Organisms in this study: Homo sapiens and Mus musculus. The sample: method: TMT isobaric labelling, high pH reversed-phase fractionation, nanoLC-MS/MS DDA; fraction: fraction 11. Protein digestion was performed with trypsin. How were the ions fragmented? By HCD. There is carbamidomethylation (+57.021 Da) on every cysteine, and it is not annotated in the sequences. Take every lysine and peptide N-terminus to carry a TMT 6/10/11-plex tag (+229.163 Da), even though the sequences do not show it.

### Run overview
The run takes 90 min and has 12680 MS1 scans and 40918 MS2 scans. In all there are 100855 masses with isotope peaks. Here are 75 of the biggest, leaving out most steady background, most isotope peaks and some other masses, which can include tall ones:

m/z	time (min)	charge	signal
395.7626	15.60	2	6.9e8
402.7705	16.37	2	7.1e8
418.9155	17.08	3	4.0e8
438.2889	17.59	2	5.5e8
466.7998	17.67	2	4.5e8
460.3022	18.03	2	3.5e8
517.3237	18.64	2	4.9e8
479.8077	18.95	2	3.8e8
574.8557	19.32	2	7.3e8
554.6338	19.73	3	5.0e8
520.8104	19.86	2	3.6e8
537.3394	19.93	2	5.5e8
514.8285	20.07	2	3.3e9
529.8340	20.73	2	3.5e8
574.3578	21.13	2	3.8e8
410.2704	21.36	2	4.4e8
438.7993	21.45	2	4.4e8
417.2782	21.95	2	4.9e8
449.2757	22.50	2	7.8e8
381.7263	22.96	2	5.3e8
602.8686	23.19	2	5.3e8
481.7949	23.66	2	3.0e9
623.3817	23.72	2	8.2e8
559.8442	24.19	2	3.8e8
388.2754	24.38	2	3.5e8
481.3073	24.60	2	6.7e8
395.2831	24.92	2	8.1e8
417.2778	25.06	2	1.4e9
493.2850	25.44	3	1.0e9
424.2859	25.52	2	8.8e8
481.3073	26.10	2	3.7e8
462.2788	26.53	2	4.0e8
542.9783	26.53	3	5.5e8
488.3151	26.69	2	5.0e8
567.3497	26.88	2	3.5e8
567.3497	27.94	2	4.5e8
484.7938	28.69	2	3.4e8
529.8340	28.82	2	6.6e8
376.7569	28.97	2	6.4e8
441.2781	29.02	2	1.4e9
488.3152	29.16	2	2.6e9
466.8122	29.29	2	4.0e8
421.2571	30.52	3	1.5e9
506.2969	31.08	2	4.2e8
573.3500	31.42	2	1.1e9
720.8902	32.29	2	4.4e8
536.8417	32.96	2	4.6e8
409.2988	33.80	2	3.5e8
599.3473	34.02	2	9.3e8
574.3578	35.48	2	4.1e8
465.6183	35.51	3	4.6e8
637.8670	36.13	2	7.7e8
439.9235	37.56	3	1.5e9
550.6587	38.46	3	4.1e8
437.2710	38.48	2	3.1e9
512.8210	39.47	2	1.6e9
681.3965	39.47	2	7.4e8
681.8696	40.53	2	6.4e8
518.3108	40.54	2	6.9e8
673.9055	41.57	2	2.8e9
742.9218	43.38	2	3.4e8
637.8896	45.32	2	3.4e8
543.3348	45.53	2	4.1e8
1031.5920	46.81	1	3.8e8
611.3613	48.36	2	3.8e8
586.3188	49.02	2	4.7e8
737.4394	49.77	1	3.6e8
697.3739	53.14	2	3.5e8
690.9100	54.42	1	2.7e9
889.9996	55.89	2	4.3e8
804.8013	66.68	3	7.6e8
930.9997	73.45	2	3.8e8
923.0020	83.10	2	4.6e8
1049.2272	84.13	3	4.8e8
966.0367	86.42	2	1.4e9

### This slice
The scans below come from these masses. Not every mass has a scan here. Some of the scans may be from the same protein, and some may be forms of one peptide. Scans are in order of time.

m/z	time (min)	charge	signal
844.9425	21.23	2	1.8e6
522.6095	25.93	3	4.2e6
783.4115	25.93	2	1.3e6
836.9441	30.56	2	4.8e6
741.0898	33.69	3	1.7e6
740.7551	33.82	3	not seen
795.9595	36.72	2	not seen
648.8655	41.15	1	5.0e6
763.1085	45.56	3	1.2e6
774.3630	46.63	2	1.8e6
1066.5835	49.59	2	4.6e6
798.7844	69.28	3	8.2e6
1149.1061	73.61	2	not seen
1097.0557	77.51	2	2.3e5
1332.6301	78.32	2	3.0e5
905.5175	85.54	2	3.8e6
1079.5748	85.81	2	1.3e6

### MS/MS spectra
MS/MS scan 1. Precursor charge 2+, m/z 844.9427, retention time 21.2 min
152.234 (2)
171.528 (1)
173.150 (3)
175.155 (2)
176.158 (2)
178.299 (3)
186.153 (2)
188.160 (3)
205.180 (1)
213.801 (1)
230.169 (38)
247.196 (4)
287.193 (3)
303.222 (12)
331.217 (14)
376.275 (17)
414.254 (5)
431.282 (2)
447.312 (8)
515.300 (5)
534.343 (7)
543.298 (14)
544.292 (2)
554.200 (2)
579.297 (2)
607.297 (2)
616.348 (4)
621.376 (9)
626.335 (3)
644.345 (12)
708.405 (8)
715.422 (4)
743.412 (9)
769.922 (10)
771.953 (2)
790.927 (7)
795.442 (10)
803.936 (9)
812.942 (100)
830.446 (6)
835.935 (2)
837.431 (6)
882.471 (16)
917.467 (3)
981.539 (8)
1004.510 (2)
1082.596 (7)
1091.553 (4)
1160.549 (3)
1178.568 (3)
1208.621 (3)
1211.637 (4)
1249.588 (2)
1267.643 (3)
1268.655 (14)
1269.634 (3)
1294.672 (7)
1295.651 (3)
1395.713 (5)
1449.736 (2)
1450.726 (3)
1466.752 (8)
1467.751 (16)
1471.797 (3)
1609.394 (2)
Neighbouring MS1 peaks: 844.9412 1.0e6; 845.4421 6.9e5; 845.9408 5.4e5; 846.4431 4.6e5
Peak annotations: 376.275 y_1 +K; 447.312 y_2 +A; 534.343 y_3 +S; 621.376 y_4 +S; 708.405 y_5 +S; 795.442 y_6 +S; 882.471 y_7 +S; 981.539 y_8 +V; 1082.596 y_9 +T; 1211.637 y_10 +E; 331.217 b_1 +T; 607.297 b_3 +M(ox)E; 1294.672 y_11-CH4SO; 414.254 b_2-CH4SO; 543.298 b_3-CH4SO; 644.345 b_4-CH4SO; 743.412 b_5-CH4SO; 830.446 b_6-CH4SO; 1004.510 b_8-CH4SO; 1178.568 b_10-CH4SO; 303.222 a_1; 579.297 a_3; 812.942 p-CH4SO 2+; 835.935 p-H2O 2+; 230.169 tag ion
Peptide candidates: {"TM(ox)ETVSSSSSAK": "very strong, 99%"}
Source protein: Zinc finger protein 638 (Znf638, Q61464)

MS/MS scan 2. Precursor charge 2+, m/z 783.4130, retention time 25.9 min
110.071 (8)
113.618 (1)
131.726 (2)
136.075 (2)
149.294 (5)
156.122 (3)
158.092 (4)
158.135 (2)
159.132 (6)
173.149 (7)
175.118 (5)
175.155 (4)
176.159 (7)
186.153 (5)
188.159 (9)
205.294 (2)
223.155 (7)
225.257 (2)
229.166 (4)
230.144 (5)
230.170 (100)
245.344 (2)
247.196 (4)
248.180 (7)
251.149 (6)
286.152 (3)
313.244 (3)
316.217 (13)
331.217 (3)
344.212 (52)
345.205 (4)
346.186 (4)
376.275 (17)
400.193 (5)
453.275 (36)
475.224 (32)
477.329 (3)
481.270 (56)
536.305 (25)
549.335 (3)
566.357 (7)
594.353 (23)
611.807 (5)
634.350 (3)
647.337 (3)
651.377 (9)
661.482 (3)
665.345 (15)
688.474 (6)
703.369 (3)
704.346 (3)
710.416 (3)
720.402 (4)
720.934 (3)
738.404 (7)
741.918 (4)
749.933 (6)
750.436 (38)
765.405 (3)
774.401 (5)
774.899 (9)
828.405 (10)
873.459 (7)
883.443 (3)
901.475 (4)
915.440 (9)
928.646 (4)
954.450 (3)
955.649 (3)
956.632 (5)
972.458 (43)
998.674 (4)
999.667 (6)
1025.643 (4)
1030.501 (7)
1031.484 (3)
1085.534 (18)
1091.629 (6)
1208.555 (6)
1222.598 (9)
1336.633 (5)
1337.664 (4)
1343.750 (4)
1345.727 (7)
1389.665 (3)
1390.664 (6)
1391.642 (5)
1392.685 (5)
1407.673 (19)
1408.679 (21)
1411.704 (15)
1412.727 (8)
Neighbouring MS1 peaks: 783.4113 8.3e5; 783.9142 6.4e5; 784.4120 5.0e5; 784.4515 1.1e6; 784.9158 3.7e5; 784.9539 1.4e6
Peak annotations: 376.275 y_1 +K; 536.305 y_2 +C; 665.345 y_3 +E; 828.405 y_4 +Y; 915.440 y_5 +S; 972.458 y_6 +G; 1085.534 y_7 +L; 1222.598 y_8 +H; 611.807 y_8 2+; 344.212 b_1 +N; 481.270 b_2 +H; 594.353 b_3 +L; 651.377 b_4 +G; 738.404 b_5 +S; 901.475 b_6 +Y; 1030.501 b_7 +E; 647.337 y_3-H2O; 954.450 y_6-H2O; 634.350 b_4-NH3; 720.402 b_5-H2O; 883.443 b_6-H2O; 316.217 a_1; 453.275 a_2; 566.357 a_3; 710.416 a_5; 774.401 p-H2O 2+; 774.899 p-NH3 2+; 223.155 int. HL-CO; 251.149 int. HL; 110.071 imm(H); 136.075 imm(Y); 230.170 tag ion
Peptide candidates: {"NHLGSYECK": "very strong, 99%"}
Source protein: Splicing factor 3A subunit 2 (Sf3a2, Q62203)

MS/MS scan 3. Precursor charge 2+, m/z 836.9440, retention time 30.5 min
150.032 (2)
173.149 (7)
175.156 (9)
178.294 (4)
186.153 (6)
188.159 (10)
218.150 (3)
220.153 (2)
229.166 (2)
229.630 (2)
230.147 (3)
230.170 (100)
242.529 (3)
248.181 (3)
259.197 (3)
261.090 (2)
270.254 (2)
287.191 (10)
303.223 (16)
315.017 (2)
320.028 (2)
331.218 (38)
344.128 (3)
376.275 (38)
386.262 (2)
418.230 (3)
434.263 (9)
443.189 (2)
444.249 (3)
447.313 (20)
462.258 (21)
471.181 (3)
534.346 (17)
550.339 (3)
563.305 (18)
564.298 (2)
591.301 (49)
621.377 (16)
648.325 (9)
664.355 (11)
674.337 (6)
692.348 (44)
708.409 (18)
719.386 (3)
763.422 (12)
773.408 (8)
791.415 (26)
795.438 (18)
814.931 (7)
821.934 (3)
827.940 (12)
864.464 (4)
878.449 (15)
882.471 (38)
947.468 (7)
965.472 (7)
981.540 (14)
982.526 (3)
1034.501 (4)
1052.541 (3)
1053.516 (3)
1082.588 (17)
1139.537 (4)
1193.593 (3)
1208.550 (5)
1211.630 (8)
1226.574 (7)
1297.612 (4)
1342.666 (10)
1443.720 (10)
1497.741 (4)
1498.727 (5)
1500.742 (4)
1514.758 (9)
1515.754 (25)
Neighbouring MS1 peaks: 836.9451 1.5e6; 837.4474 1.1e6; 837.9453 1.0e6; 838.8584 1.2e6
Relative to scan 1, the neutral mass is about 16.00 Da lighter. Recurring here: that scan's y_3, y_4, y_5, y_6, y_7, y_8, y_9 and y_10. Shifted by that mass: scan 1's b_3 to 591.301.
Peak annotations: 376.275 y_1 +K; 447.313 y_2 +A; 534.346 y_3 +S; 621.377 y_4 +S; 708.409 y_5 +S; 795.438 y_6 +S; 882.471 y_7 +S; 981.540 y_8 +V; 1082.588 y_9 +T; 1211.630 y_10 +E; 1342.666 y_11 +M; 331.218 b_1 +T; 462.258 b_2 +M; 591.301 b_3 +E; 692.348 b_4 +T; 791.415 b_5 +V; 878.449 b_6 +S; 965.472 b_7 +S; 1139.537 b_9 +SS; 1226.574 b_10 +S; 1297.612 b_11 +A; 864.464 y_7-H2O; 444.249 b_2-H2O; 674.337 b_4-H2O; 773.408 b_5-H2O; 947.468 b_7-H2O; 1034.501 b_8-H2O; 303.223 a_1; 434.263 a_2; 563.305 a_3; 664.355 a_4; 763.422 a_5; 827.940 p-H2O 2+; 261.090 int. ME; 230.170 tag ion
Peptide candidates: {"TMETVSSSSSAK": "very strong, 99%"}
Source protein: Zinc finger protein 638 (Znf638, Q61464)

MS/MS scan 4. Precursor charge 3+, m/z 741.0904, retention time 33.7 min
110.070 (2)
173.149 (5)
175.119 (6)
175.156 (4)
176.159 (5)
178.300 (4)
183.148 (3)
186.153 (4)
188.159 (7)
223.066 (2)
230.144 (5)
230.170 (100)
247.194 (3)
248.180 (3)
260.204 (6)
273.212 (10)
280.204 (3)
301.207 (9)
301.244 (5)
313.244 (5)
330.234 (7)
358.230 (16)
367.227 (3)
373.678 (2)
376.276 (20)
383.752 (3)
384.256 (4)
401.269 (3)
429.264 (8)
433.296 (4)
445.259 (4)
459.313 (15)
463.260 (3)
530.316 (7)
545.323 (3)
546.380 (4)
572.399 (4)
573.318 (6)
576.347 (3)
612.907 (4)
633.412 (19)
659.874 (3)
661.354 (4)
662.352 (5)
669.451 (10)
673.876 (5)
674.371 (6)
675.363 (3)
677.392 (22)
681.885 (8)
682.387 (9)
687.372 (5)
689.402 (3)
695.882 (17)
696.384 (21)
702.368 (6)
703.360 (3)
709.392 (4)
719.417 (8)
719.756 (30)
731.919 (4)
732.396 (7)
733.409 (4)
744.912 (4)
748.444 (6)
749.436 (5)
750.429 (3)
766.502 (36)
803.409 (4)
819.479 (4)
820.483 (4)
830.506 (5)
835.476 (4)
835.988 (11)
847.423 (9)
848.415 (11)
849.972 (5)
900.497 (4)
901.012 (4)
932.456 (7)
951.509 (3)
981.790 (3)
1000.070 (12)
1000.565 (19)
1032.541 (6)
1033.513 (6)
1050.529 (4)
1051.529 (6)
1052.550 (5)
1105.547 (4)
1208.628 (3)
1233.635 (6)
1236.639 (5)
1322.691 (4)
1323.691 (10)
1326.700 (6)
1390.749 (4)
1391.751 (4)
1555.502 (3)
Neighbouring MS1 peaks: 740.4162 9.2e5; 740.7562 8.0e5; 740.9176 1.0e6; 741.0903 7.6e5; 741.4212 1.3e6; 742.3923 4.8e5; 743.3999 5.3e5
Peak annotations: 376.276 y_1 +K; 367.227 y_4 2+ +PIM(ox); 830.506 y_5 +P; 358.230 b_1 +Q; 445.259 b_2 +S; 573.318 b_3 +Q; 702.368 b_4 +E; 803.409 b_5 +T; 932.456 b_6 +E; 1033.513 b_7 +T; 1390.749 b_8 +K; 695.882 b_8 2+; 459.313 y_2-CH4SO; 572.399 y_3-CH4SO; 669.451 y_4-CH4SO; 766.502 y_5-CH4SO; 687.372 b_8-NH3 2+; 330.234 a_1; 545.323 a_3; 674.371 a_4; 230.170 tag ion; 696.384 b_8 2+ isotope; 1391.751 b_8 isotope
Peptide candidates: {"QSQETETKPPIM(ox)K picked at isotope +1": "strong, 85%"}
Source protein: Zinc finger protein 638 (Znf638, Q61464)

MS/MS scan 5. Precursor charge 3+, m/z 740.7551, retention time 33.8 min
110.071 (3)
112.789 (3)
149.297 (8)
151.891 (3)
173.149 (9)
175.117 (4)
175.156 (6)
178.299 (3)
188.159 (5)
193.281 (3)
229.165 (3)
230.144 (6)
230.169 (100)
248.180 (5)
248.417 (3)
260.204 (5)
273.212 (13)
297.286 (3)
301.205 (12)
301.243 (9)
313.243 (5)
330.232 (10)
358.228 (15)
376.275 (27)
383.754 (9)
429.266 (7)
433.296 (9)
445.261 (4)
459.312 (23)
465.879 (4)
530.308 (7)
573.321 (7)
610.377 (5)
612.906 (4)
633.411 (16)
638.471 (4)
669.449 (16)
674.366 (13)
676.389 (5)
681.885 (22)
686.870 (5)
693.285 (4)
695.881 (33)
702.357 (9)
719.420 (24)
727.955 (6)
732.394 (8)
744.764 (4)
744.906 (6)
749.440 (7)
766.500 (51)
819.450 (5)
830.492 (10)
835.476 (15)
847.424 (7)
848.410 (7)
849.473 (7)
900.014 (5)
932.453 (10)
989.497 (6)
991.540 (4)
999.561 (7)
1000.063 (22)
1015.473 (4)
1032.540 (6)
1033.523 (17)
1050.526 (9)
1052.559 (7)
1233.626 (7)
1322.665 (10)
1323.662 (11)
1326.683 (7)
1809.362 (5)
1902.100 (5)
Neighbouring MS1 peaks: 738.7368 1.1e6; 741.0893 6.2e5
Peak annotations: 376.275 y_1 +K; 830.492 y_5; 358.228 b_1 +Q; 445.261 b_2 +S; 573.321 b_3 +Q; 702.357 b_4 +E; 932.453 b_6 +TE; 695.881 b_8 2+ +TK; 849.473 b_11 2+ +PPI; 459.312 y_2-CH4SO; 669.449 y_4-CH4SO; 766.500 y_5-CH4SO; 1015.473 b_7-H2O; 686.870 b_8-H2O 2+; 330.232 a_1; 674.366 a_4; 719.420 p-CH4SO 3+; 230.169 tag ion
Peptide candidates: {"QSQETETKPPIM(ox)K": "very strong, 99%"}
Source protein: Zinc finger protein 638 (Znf638, Q61464)

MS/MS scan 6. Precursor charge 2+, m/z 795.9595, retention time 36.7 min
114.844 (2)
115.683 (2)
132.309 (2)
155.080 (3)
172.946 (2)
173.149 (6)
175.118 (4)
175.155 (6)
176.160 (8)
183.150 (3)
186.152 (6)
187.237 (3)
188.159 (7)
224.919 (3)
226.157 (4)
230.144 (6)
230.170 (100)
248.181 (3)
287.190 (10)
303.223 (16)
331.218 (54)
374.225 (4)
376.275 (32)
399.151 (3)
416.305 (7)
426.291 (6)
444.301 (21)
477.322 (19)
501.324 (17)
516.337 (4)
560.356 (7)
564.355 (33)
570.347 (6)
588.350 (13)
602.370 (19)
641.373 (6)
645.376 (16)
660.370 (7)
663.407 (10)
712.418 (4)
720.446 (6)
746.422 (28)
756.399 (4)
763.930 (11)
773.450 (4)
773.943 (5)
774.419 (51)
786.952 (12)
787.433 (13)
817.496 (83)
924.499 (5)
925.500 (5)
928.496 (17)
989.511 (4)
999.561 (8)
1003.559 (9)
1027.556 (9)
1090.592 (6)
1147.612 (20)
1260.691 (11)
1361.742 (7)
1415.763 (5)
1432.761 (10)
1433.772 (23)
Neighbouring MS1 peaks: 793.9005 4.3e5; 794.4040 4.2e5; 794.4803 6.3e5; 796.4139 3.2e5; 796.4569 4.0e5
Peak annotations: 376.275 y_1 +K; 477.322 y_2 +T; 564.355 y_3 +S; 720.446 y_5 +GV; 817.496 y_6 +P; 1003.559 y_8 +GE; 1090.592 y_9 +S; 1147.612 y_10 +G; 1260.691 y_11 +I; 331.218 b_1 +T; 444.301 b_2 +I; 501.324 b_3 +G; 588.350 b_4 +S; 645.376 b_5 +G; 774.419 b_6 +E; 928.496 b_8 +PG; 1027.556 b_9 +V; 426.291 b_2-H2O; 570.347 b_4-H2O; 756.399 b_6-H2O; 303.223 a_1; 416.305 a_2; 560.356 a_4; 746.422 a_6; 999.561 a_9; 786.952 p-H2O 2+; 155.080 int. PG; 230.170 tag ion
Peptide candidates: {"TIGSGEPGVSTK": "very strong, 99%"}
Source protein: RNA-binding protein 26 (Rbm26, Q6NZN0)

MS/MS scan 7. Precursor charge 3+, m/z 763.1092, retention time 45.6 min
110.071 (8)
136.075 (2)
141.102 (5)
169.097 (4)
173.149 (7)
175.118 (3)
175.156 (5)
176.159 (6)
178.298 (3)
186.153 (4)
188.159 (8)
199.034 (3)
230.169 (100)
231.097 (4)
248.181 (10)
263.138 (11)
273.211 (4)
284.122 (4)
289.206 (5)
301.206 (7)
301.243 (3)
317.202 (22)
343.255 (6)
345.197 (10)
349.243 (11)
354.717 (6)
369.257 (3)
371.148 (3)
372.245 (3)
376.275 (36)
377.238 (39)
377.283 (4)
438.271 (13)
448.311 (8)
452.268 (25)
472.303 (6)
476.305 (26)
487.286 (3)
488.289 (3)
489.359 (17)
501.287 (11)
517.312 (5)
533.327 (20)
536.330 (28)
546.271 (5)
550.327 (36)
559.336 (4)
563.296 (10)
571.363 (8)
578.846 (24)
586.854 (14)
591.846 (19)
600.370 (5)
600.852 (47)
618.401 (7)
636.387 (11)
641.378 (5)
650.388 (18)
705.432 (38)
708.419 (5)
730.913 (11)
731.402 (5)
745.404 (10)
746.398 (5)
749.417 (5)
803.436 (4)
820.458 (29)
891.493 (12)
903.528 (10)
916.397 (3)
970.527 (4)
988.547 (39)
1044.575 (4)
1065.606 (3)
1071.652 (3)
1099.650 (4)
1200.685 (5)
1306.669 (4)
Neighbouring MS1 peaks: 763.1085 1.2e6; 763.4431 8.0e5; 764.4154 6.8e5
Peak annotations: 376.275 y_1 +K; 489.359 y_2 +I; 618.401 y_3 +E; 705.432 y_4 +S; 820.458 y_5 +N(deam); 891.493 y_6 +A; 988.547 y_7 +P; 345.197 b_1 +D; 546.271 b_3 +SN; 903.528 b_4 +K; 452.268 b_4 2+; 1099.650 b_6 +PV; 550.327 b_6 2+; 600.852 b_7 2+ +T; 650.388 b_8 2+ +V; 803.436 y_5-NH3; 591.846 b_7-H2O 2+; 641.378 b_8-H2O 2+; 317.202 a_1; 1071.652 a_6; 141.102 int. PA-CO; 169.097 int. PA; 284.122 int. PAN(deam); 472.303 int. NK; 559.336 int. SNK; 230.169 tag ion
Peptide candidates: {"DSNKPVTVPAN(deam)SEIK": "very strong, 99%"}
Source protein: Zinc finger protein 638 (Znf638, Q61464)

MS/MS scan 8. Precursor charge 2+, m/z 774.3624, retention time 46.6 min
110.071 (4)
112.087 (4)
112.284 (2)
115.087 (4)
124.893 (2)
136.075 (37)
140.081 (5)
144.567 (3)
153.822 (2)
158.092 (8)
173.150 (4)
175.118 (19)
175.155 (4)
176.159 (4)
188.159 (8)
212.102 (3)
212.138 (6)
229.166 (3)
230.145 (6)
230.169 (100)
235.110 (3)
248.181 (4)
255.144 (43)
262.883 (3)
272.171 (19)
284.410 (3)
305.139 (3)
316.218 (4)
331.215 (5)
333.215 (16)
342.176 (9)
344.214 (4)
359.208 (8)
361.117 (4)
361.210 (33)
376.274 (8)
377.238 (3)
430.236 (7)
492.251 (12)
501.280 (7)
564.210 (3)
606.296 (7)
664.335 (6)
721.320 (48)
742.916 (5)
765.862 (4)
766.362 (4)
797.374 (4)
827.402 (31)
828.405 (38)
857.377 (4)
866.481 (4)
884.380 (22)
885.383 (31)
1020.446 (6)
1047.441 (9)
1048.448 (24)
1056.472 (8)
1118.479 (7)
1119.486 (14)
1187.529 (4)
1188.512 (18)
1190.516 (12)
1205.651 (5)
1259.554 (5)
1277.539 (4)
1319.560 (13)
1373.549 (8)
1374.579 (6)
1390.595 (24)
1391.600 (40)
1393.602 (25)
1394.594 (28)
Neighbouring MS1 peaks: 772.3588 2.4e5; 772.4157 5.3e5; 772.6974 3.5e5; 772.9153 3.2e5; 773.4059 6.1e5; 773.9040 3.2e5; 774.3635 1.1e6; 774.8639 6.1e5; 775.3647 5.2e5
Peak annotations: 175.118 y_1 +R; 272.171 y_2 +P; 359.208 y_3 +S; 430.236 y_4 +A; 501.280 y_5 +A; 664.335 y_6 +Y; 827.402 y_7 +Y; 1056.472 y_9 +ND; 1187.529 y_10 +M; 361.210 b_1 +M; 492.251 b_2 +M; 606.296 b_3 +N; 721.320 b_4 +D; 884.380 b_5 +Y; 1047.441 b_6 +Y; 1118.479 b_7 +A; 158.092 y_1-NH3; 255.144 y_2-NH3; 342.176 y_3-NH3; 333.215 a_1; 765.862 p-NH3 2+; 361.117 int. MND; 112.087 imm(R-NH3); 136.075 imm(Y); 230.169 tag ion; 766.362 p-NH3 2+ isotope
Peptide candidates: {"MMNDYYAASPR": "very strong, 99%"}
Source protein: Zinc finger protein 638 (Znf638, Q61464)

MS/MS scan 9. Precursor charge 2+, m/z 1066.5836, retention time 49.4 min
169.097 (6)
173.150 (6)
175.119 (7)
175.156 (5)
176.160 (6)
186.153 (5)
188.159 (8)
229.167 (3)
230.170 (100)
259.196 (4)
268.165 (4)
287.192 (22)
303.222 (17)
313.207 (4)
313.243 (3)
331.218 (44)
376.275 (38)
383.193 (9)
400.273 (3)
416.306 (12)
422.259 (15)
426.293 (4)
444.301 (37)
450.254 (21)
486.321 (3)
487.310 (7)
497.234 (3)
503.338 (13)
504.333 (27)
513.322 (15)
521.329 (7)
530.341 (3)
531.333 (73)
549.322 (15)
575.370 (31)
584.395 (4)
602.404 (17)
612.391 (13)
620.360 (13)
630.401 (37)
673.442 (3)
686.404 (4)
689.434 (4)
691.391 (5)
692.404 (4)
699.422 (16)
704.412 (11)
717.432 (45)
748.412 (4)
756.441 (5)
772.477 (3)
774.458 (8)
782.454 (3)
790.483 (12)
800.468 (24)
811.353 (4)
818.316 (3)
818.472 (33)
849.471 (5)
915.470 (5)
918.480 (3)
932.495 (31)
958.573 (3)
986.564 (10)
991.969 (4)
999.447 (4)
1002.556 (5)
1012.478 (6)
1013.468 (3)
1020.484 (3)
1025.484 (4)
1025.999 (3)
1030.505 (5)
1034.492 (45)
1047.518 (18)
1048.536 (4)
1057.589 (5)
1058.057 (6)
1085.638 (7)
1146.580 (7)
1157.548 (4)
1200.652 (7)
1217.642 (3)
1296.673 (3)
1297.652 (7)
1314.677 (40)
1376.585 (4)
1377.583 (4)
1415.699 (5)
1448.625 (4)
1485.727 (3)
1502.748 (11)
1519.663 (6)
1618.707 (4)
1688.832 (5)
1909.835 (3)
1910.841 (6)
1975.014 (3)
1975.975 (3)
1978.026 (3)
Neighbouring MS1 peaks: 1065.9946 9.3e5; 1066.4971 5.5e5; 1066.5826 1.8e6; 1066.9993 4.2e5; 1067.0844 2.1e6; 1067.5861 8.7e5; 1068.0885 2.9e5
Peak annotations: 376.275 y_1 +K; 504.333 y_2 +Q; 575.370 y_3 +A; 704.412 y_4 +E; 932.495 y_6 +NN; 1047.518 y_7 +D; 1146.580 y_8 +V; 1217.642 y_9 +A; 1314.677 y_10 +P; 1502.748 y_12 +ST; 1688.832 y_14 +SV; 331.218 b_1 +T; 444.301 b_2 +L; 531.333 b_3 +S; 630.401 b_4 +V; 717.432 b_5 +S; 818.472 b_6 +T; 986.564 b_8 +PA; 1085.638 b_9 +V; 1200.652 b_10 +D; 486.321 y_2-H2O; 487.310 y_2-NH3; 686.404 y_4-H2O; 915.470 y_6-NH3; 1030.505 y_7-NH3; 1296.673 y_10-H2O; 1297.652 y_10-NH3; 1485.727 y_12-NH3; 426.293 b_2-H2O; 513.322 b_3-H2O; 612.391 b_4-H2O; 699.422 b_5-H2O; 800.468 b_6-H2O; 303.222 a_1; 416.306 a_2; 503.338 a_3; 602.404 a_4; 689.434 a_5; 790.483 a_6; 958.573 a_8; 1057.589 p-H2O 2+; 1058.057 p-NH3 2+; 169.097 int. PA; 268.165 int. PAV; 383.193 int. PAVD; 497.234 int. PAVDN; 230.170 tag ion
Peptide candidates: {"TLSVSTPAVDNNEAQK": "very strong, 99%"}
Source protein: RNA-binding protein 26 (Rbm26, Q6NZN0)

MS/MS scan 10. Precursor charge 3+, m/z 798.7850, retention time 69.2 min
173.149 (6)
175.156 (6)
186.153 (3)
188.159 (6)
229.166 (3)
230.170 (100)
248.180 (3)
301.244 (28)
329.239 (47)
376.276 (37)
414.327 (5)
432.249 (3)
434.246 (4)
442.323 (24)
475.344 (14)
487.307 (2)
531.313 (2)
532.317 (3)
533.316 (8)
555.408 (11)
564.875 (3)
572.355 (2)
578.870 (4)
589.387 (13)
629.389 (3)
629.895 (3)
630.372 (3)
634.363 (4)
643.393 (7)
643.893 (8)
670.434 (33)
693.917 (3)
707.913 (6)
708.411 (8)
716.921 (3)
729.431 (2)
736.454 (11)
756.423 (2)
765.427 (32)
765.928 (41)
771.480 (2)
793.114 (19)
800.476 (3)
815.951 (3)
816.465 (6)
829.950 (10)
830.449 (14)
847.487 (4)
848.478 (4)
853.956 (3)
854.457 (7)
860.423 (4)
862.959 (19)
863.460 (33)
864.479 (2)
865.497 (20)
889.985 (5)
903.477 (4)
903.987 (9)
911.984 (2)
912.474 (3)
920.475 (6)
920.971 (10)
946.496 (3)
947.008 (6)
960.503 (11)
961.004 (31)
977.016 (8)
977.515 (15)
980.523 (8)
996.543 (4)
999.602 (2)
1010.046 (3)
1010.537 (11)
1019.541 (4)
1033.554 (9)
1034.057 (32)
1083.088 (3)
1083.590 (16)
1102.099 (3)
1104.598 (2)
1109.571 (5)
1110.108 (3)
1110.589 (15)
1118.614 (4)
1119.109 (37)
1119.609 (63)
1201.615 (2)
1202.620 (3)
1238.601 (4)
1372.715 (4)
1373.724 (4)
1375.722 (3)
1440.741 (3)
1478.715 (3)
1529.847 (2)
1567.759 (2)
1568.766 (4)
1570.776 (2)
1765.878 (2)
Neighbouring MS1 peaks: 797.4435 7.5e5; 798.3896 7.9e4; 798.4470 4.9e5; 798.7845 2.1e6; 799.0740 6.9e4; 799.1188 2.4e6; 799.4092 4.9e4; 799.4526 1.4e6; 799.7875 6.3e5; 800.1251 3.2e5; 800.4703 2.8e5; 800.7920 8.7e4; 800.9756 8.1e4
Peak annotations: 376.276 y_1 +K; 475.344 y_2 +V; 589.387 y_3 +N; 736.454 y_4 +F; 865.497 y_5 +E; 980.523 y_6 +D; 1109.571 y_7 +E; 1238.601 y_8 +E; 862.959 y_10 2+ +EK; 920.475 y_11 2+ +D; 977.016 y_12 2+ +L; 1033.554 y_13 2+ +I; 329.239 b_1 +V; 442.323 b_2 +I; 555.408 b_3 +L; 670.434 b_4 +D; 578.870 b_6 2+ +EK; 643.393 b_7 2+ +E; 707.913 b_8 2+ +E; 1529.847 b_9 +D; 765.427 b_9 2+; 829.950 b_10 2+ +E; 903.477 b_11 2+ +F; 960.503 b_12 2+ +N; 1010.046 b_13 2+ +V; 572.355 y_3-NH3; 847.487 y_5-H2O; 848.478 y_5-NH3; 853.956 y_10-H2O 2+; 756.423 b_9-H2O 2+; 301.244 a_1; 414.327 a_2; 793.114 p-NH3 3+; 487.307 int. EK; 230.170 tag ion; 643.893 b_7 2+ isotope; 708.411 b_8 2+ isotope; 765.928 b_9 2+ isotope; 830.449 b_10 2+ isotope; 863.460 y_10 2+ isotope; 903.987 b_11 2+ isotope; 920.971 y_11 2+ isotope; 977.515 y_12 2+ isotope
Peptide candidates: {"VILDEKEEDEFNVK": "very strong, 99%"}
Source protein: Zinc finger protein 638 (Znf638, Q61464)

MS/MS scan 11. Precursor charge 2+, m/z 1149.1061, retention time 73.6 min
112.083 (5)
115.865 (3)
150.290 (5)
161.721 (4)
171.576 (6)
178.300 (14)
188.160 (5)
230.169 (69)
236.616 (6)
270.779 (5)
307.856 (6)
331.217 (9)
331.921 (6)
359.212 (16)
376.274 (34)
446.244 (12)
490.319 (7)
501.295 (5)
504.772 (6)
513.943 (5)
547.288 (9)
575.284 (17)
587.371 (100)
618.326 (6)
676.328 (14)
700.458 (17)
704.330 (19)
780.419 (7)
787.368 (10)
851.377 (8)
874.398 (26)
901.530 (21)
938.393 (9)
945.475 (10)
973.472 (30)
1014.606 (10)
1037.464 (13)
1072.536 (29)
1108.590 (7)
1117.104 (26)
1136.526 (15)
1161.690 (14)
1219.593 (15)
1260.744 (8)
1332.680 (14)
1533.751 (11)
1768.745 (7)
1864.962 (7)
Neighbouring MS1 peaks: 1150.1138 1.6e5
Peak annotations: 376.274 y_1 +K; 490.319 y_2 +N; 587.371 y_3 +P; 700.458 y_4 +L; 901.530 y_6 +SN; 1014.606 y_7 +I; 1161.690 y_8 +F; 1260.744 y_9 +V; 359.212 b_1 +E; 446.244 b_2 +S; 575.284 b_3 +E; 704.330 b_4 +E; 851.377 b_5 +M(ox); 938.393 b_6 +S; 1037.464 b_7 +V; 1136.526 b_8 +V; 787.368 b_5-CH4SO; 874.398 b_6-CH4SO; 973.472 b_7-CH4SO; 1072.536 b_8-CH4SO; 1332.680 b_10-CH4SO; 1533.751 b_12-CH4SO; 331.217 a_1; 547.288 a_3; 1117.104 p-CH4SO 2+; 230.169 tag ion
Peptide candidates: {"ESEEM(ox)SVVFISNLPNK": "very strong, 99%"}
Source protein: Zinc finger protein 638 (Znf638, Q61464)

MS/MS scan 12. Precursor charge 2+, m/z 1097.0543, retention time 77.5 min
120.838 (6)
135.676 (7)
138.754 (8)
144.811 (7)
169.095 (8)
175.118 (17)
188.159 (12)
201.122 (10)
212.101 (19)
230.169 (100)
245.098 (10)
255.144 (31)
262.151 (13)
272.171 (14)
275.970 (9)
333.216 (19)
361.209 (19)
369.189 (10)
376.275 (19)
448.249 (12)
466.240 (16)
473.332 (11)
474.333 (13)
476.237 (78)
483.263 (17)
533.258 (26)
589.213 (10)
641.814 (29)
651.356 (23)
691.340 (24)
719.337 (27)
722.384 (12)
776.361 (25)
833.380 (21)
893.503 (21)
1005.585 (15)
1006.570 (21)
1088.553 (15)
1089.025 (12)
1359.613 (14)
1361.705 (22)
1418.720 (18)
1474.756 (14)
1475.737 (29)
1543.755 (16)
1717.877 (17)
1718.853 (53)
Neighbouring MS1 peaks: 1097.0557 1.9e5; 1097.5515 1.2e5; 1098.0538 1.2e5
Peak annotations: 175.118 y_1 +R; 272.171 y_2 +P; 483.263 y_4 +PN; 651.356 y_6 +PA; 722.384 y_7 +A; 1005.585 y_10 +LGL; 1474.756 y_15; 1717.877 y_17 +GW; 361.209 b_1 +M; 476.237 b_2 +D; 533.258 b_3 +G; 719.337 b_4 +W; 776.361 b_5 +G; 833.380 b_6 +G; 255.144 y_2-NH3; 369.189 y_3-NH3; 466.240 y_4-NH3; 333.216 a_1; 448.249 a_2; 691.340 a_4; 169.095 int. AP; 212.101 int. PN; 230.169 tag ion
Peptide candidates: {"MDGWGGPEELGLAPAPNPR": "very strong, 99%"}
Source protein: Protein shisa-7 (Shisa7, Q8C3Q5)

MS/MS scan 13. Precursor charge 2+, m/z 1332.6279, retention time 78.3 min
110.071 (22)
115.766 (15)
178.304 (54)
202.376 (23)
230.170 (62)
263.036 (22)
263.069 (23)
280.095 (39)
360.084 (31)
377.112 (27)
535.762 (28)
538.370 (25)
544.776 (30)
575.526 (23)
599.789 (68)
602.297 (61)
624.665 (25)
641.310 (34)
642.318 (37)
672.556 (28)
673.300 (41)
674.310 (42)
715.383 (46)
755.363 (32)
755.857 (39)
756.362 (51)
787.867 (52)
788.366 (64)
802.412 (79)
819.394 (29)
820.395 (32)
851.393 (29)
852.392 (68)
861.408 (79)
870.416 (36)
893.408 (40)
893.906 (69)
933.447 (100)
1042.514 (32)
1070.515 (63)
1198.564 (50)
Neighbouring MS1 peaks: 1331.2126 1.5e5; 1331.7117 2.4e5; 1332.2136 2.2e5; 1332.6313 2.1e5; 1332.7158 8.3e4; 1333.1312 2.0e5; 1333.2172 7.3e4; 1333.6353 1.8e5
Peak annotations: 280.095 y_2 +NM(ox); 602.297 b_3 +EEN; 715.383 b_4 +L; 802.412 b_5 +S; 933.447 b_6 +M; 1070.515 b_7 +H; 1198.564 b_8 +Q; 851.393 b_12 2+; 263.069 y_2-NH3; 377.112 y_3-NH3; 893.408 b_13-NH3 2+; 1042.514 a_7; 110.071 imm(H); 230.170 tag ion; 893.906 b_13-NH3 2+ isotope
Peptide candidates: {"EENLSMHQM(ox)LDQTLLELNNM(ox)": "strong, 90%"}
Source protein: Isoform 2 of Tropomyosin alpha-1 chain (Tpm1, P58771-2) (or a close relative)

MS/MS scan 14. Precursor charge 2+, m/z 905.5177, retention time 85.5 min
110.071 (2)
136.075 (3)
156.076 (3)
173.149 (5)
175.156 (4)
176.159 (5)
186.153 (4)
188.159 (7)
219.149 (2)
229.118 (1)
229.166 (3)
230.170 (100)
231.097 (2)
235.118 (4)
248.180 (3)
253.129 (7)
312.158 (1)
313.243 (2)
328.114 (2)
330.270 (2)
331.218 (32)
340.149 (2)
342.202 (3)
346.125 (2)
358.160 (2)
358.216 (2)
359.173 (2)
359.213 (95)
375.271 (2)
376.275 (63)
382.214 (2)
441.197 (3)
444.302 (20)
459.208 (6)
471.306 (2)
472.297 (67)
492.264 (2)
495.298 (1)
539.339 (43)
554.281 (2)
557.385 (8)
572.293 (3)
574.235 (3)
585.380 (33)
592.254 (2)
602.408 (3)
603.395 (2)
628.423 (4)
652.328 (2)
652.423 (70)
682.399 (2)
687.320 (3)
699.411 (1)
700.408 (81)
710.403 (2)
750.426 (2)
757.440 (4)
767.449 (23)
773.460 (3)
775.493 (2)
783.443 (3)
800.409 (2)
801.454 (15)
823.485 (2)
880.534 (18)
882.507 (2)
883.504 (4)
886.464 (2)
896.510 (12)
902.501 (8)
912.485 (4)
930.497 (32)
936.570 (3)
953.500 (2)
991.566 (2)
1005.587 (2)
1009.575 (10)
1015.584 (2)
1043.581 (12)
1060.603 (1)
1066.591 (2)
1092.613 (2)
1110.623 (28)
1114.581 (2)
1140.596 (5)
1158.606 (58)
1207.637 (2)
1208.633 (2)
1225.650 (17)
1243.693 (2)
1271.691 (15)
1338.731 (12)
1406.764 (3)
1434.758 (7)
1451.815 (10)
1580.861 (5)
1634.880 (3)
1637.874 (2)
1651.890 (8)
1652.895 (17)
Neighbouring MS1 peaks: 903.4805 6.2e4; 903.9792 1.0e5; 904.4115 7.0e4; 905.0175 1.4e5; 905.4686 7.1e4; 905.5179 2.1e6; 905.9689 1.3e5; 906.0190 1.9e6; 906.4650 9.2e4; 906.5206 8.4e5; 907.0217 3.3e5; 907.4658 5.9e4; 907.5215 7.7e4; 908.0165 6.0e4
Peak annotations: 376.275 y_1 +K; 539.339 y_2 +Y; 652.423 y_3 +L; 767.449 y_4 +D; 880.534 y_5 +L; 1009.575 y_6 +E; 1110.623 y_7 +T; 1225.650 y_8 +D; 1338.731 y_9 +L; 1451.815 y_10 +L; 359.213 b_1 +E; 472.297 b_2 +L; 585.380 b_3 +L; 700.408 b_4 +D; 801.454 b_5 +T; 930.497 b_6 +E; 1043.581 b_7 +L; 1158.606 b_8 +D; 1271.691 b_9 +L; 1434.758 b_10 +Y; 750.426 y_4-NH3; 991.566 y_6-H2O; 1092.613 y_7-H2O; 1207.637 y_8-H2O; 1208.633 y_8-NH3; 682.399 b_4-H2O; 783.443 b_5-H2O; 912.485 b_6-H2O; 1140.596 b_8-H2O; 331.218 a_1; 444.302 a_2; 557.385 a_3; 773.460 a_5; 902.501 a_6; 1015.584 a_7; 1243.693 a_9; 1406.764 a_10; 896.510 p-H2O 2+; 229.118 int. LD; 231.097 int. TE; 328.114 int. DTE-H2O; 340.149 int. ELD-H2O; 342.202 int. LLD; 346.125 int. DTE; 358.160 int. ELD; 459.208 int. LDTE; 136.075 imm(Y); 230.170 tag ion
Peptide candidates: {"ELLDTELDLYK": "very strong, 99%"}
Source protein: RNA-binding protein 26 (Rbm26, Q6NZN0)

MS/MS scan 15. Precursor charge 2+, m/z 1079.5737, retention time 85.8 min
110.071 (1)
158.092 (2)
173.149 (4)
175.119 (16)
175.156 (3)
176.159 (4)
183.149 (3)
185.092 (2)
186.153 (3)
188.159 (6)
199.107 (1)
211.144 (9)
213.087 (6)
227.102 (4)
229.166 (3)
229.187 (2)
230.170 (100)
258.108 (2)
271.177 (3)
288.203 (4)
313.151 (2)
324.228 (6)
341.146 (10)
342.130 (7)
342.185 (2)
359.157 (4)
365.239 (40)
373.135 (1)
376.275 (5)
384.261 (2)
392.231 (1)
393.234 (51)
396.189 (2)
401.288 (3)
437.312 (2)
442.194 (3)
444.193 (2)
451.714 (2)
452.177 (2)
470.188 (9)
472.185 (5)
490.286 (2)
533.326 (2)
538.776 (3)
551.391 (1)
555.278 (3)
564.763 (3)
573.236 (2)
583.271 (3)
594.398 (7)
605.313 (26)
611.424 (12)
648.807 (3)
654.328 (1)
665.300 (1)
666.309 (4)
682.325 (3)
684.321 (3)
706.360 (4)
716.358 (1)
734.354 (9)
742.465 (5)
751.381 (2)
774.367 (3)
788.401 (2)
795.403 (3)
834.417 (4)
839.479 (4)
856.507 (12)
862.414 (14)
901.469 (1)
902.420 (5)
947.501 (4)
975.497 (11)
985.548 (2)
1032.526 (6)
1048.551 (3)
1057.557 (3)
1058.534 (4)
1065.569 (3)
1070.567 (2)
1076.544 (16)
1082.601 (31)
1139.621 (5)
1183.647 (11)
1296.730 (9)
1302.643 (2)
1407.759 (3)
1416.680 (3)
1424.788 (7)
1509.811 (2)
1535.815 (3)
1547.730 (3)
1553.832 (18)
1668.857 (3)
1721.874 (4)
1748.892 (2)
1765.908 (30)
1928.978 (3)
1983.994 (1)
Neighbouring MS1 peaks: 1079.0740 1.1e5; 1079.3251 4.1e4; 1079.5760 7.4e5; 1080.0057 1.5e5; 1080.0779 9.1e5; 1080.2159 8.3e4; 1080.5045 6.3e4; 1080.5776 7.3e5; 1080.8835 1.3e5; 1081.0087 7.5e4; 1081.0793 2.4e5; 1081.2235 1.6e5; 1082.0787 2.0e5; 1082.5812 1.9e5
Peak annotations: 175.119 y_1 +R; 288.203 y_2 +L; 401.288 y_3 +I; 611.424 y_5 +PL; 742.465 y_6 +M; 856.507 y_7 +N; 985.548 y_8 +E; 1082.601 y_9 +P; 1183.647 y_10 +T; 1296.730 y_11 +L; 1424.788 y_12 +Q; 1553.832 y_13 +E; 1668.857 y_14 +D; 1765.908 y_15 +P; 393.234 b_1 +Y; 490.286 b_2 +P; 605.313 b_3 +D; 734.354 b_4 +E; 862.414 b_5 +Q; 975.497 b_6 +L; 1076.544 b_7 +T; 1302.643 b_9 +PE; 1416.680 b_10 +N; 1547.730 b_11 +M; 158.092 y_1-NH3; 271.177 y_2-NH3; 384.261 y_3-NH3; 594.398 y_5-NH3; 839.479 y_7-NH3; 1065.569 y_9-NH3; 1407.759 y_12-NH3; 1535.815 y_13-H2O; 1748.892 y_15-NH3; 1058.534 b_7-H2O; 365.239 a_1; 706.360 a_4; 834.417 a_5; 947.501 a_6; 1048.551 a_7; 1070.567 p-H2O 2+; 183.149 int. PL-CO; 185.092 int. PD-CO; 199.107 int. TP; 211.144 int. PL; 213.087 int. PD; 227.102 int. PE; 258.108 int. EQ; 324.228 int. PLI; 341.146 int. PEN; 342.130 int. PDE; 342.185 int. MPL; 373.135 int. DEQ; 437.312 int. PLIL; 442.194 int. TPEN; 470.188 int. PDEQ; 472.185 int. PENM; 583.271 int. PDEQL; 682.325 int. PENMPL; 684.321 int. PDEQLT; 230.170 tag ion
Peptide candidates: {"YPDEQLTPENMPLILR": "very strong, 99%"}
Source protein: Zinc finger protein 638 (Znf638, Q61464)

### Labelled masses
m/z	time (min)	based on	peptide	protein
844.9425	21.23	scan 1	TM(ox)ETVSSSSSAK	Znf638
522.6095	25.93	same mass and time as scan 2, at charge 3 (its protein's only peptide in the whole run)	NHLGSYECK	Sf3a2 (rests on one peptide)
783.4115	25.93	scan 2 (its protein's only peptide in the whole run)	NHLGSYECK	Sf3a2 (rests on one peptide)
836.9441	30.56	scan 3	TMETVSSSSSAK	Znf638
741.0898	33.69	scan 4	QSQETETKPPIM(ox)K picked at isotope +1	Znf638
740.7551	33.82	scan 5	QSQETETKPPIM(ox)K	Znf638
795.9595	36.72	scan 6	TIGSGEPGVSTK	Rbm26
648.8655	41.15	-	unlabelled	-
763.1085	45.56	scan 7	DSNKPVTVPAN(deam)SEIK	Znf638
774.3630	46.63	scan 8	MMNDYYAASPR	Znf638
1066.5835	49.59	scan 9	TLSVSTPAVDNNEAQK	Rbm26
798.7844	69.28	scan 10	VILDEKEEDEFNVK	Znf638
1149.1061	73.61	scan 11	ESEEM(ox)SVVFISNLPNK	Znf638
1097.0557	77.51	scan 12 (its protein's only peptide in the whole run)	MDGWGGPEELGLAPAPNPR	Shisa7 (rests on one peptide)
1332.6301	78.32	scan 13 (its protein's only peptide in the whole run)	EENLSMHQM(ox)LDQTLLELNNM(ox)	Tpm1 (or a close relative) (rests on one peptide)
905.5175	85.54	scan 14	ELLDTELDLYK	Rbm26
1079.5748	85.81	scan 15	YPDEQLTPENMPLILR	Znf638

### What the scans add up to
- Scans 1, 3, 4, 5, 7, 8, 10, 11 and 15: 7 peptides of Zinc finger protein 638 (Znf638, Q61464). These scans cover residues 160-175, 410-420, 783-794, 852-866, 897-912, 1303-1316 and 1486-1498 of its 1960 residues.
- Scans 6, 9 and 14: 3 peptides of RNA-binding protein 26 (Rbm26, Q6NZN0). These scans cover residues 498-509, 715-730 and 818-828 of its 1012 residues.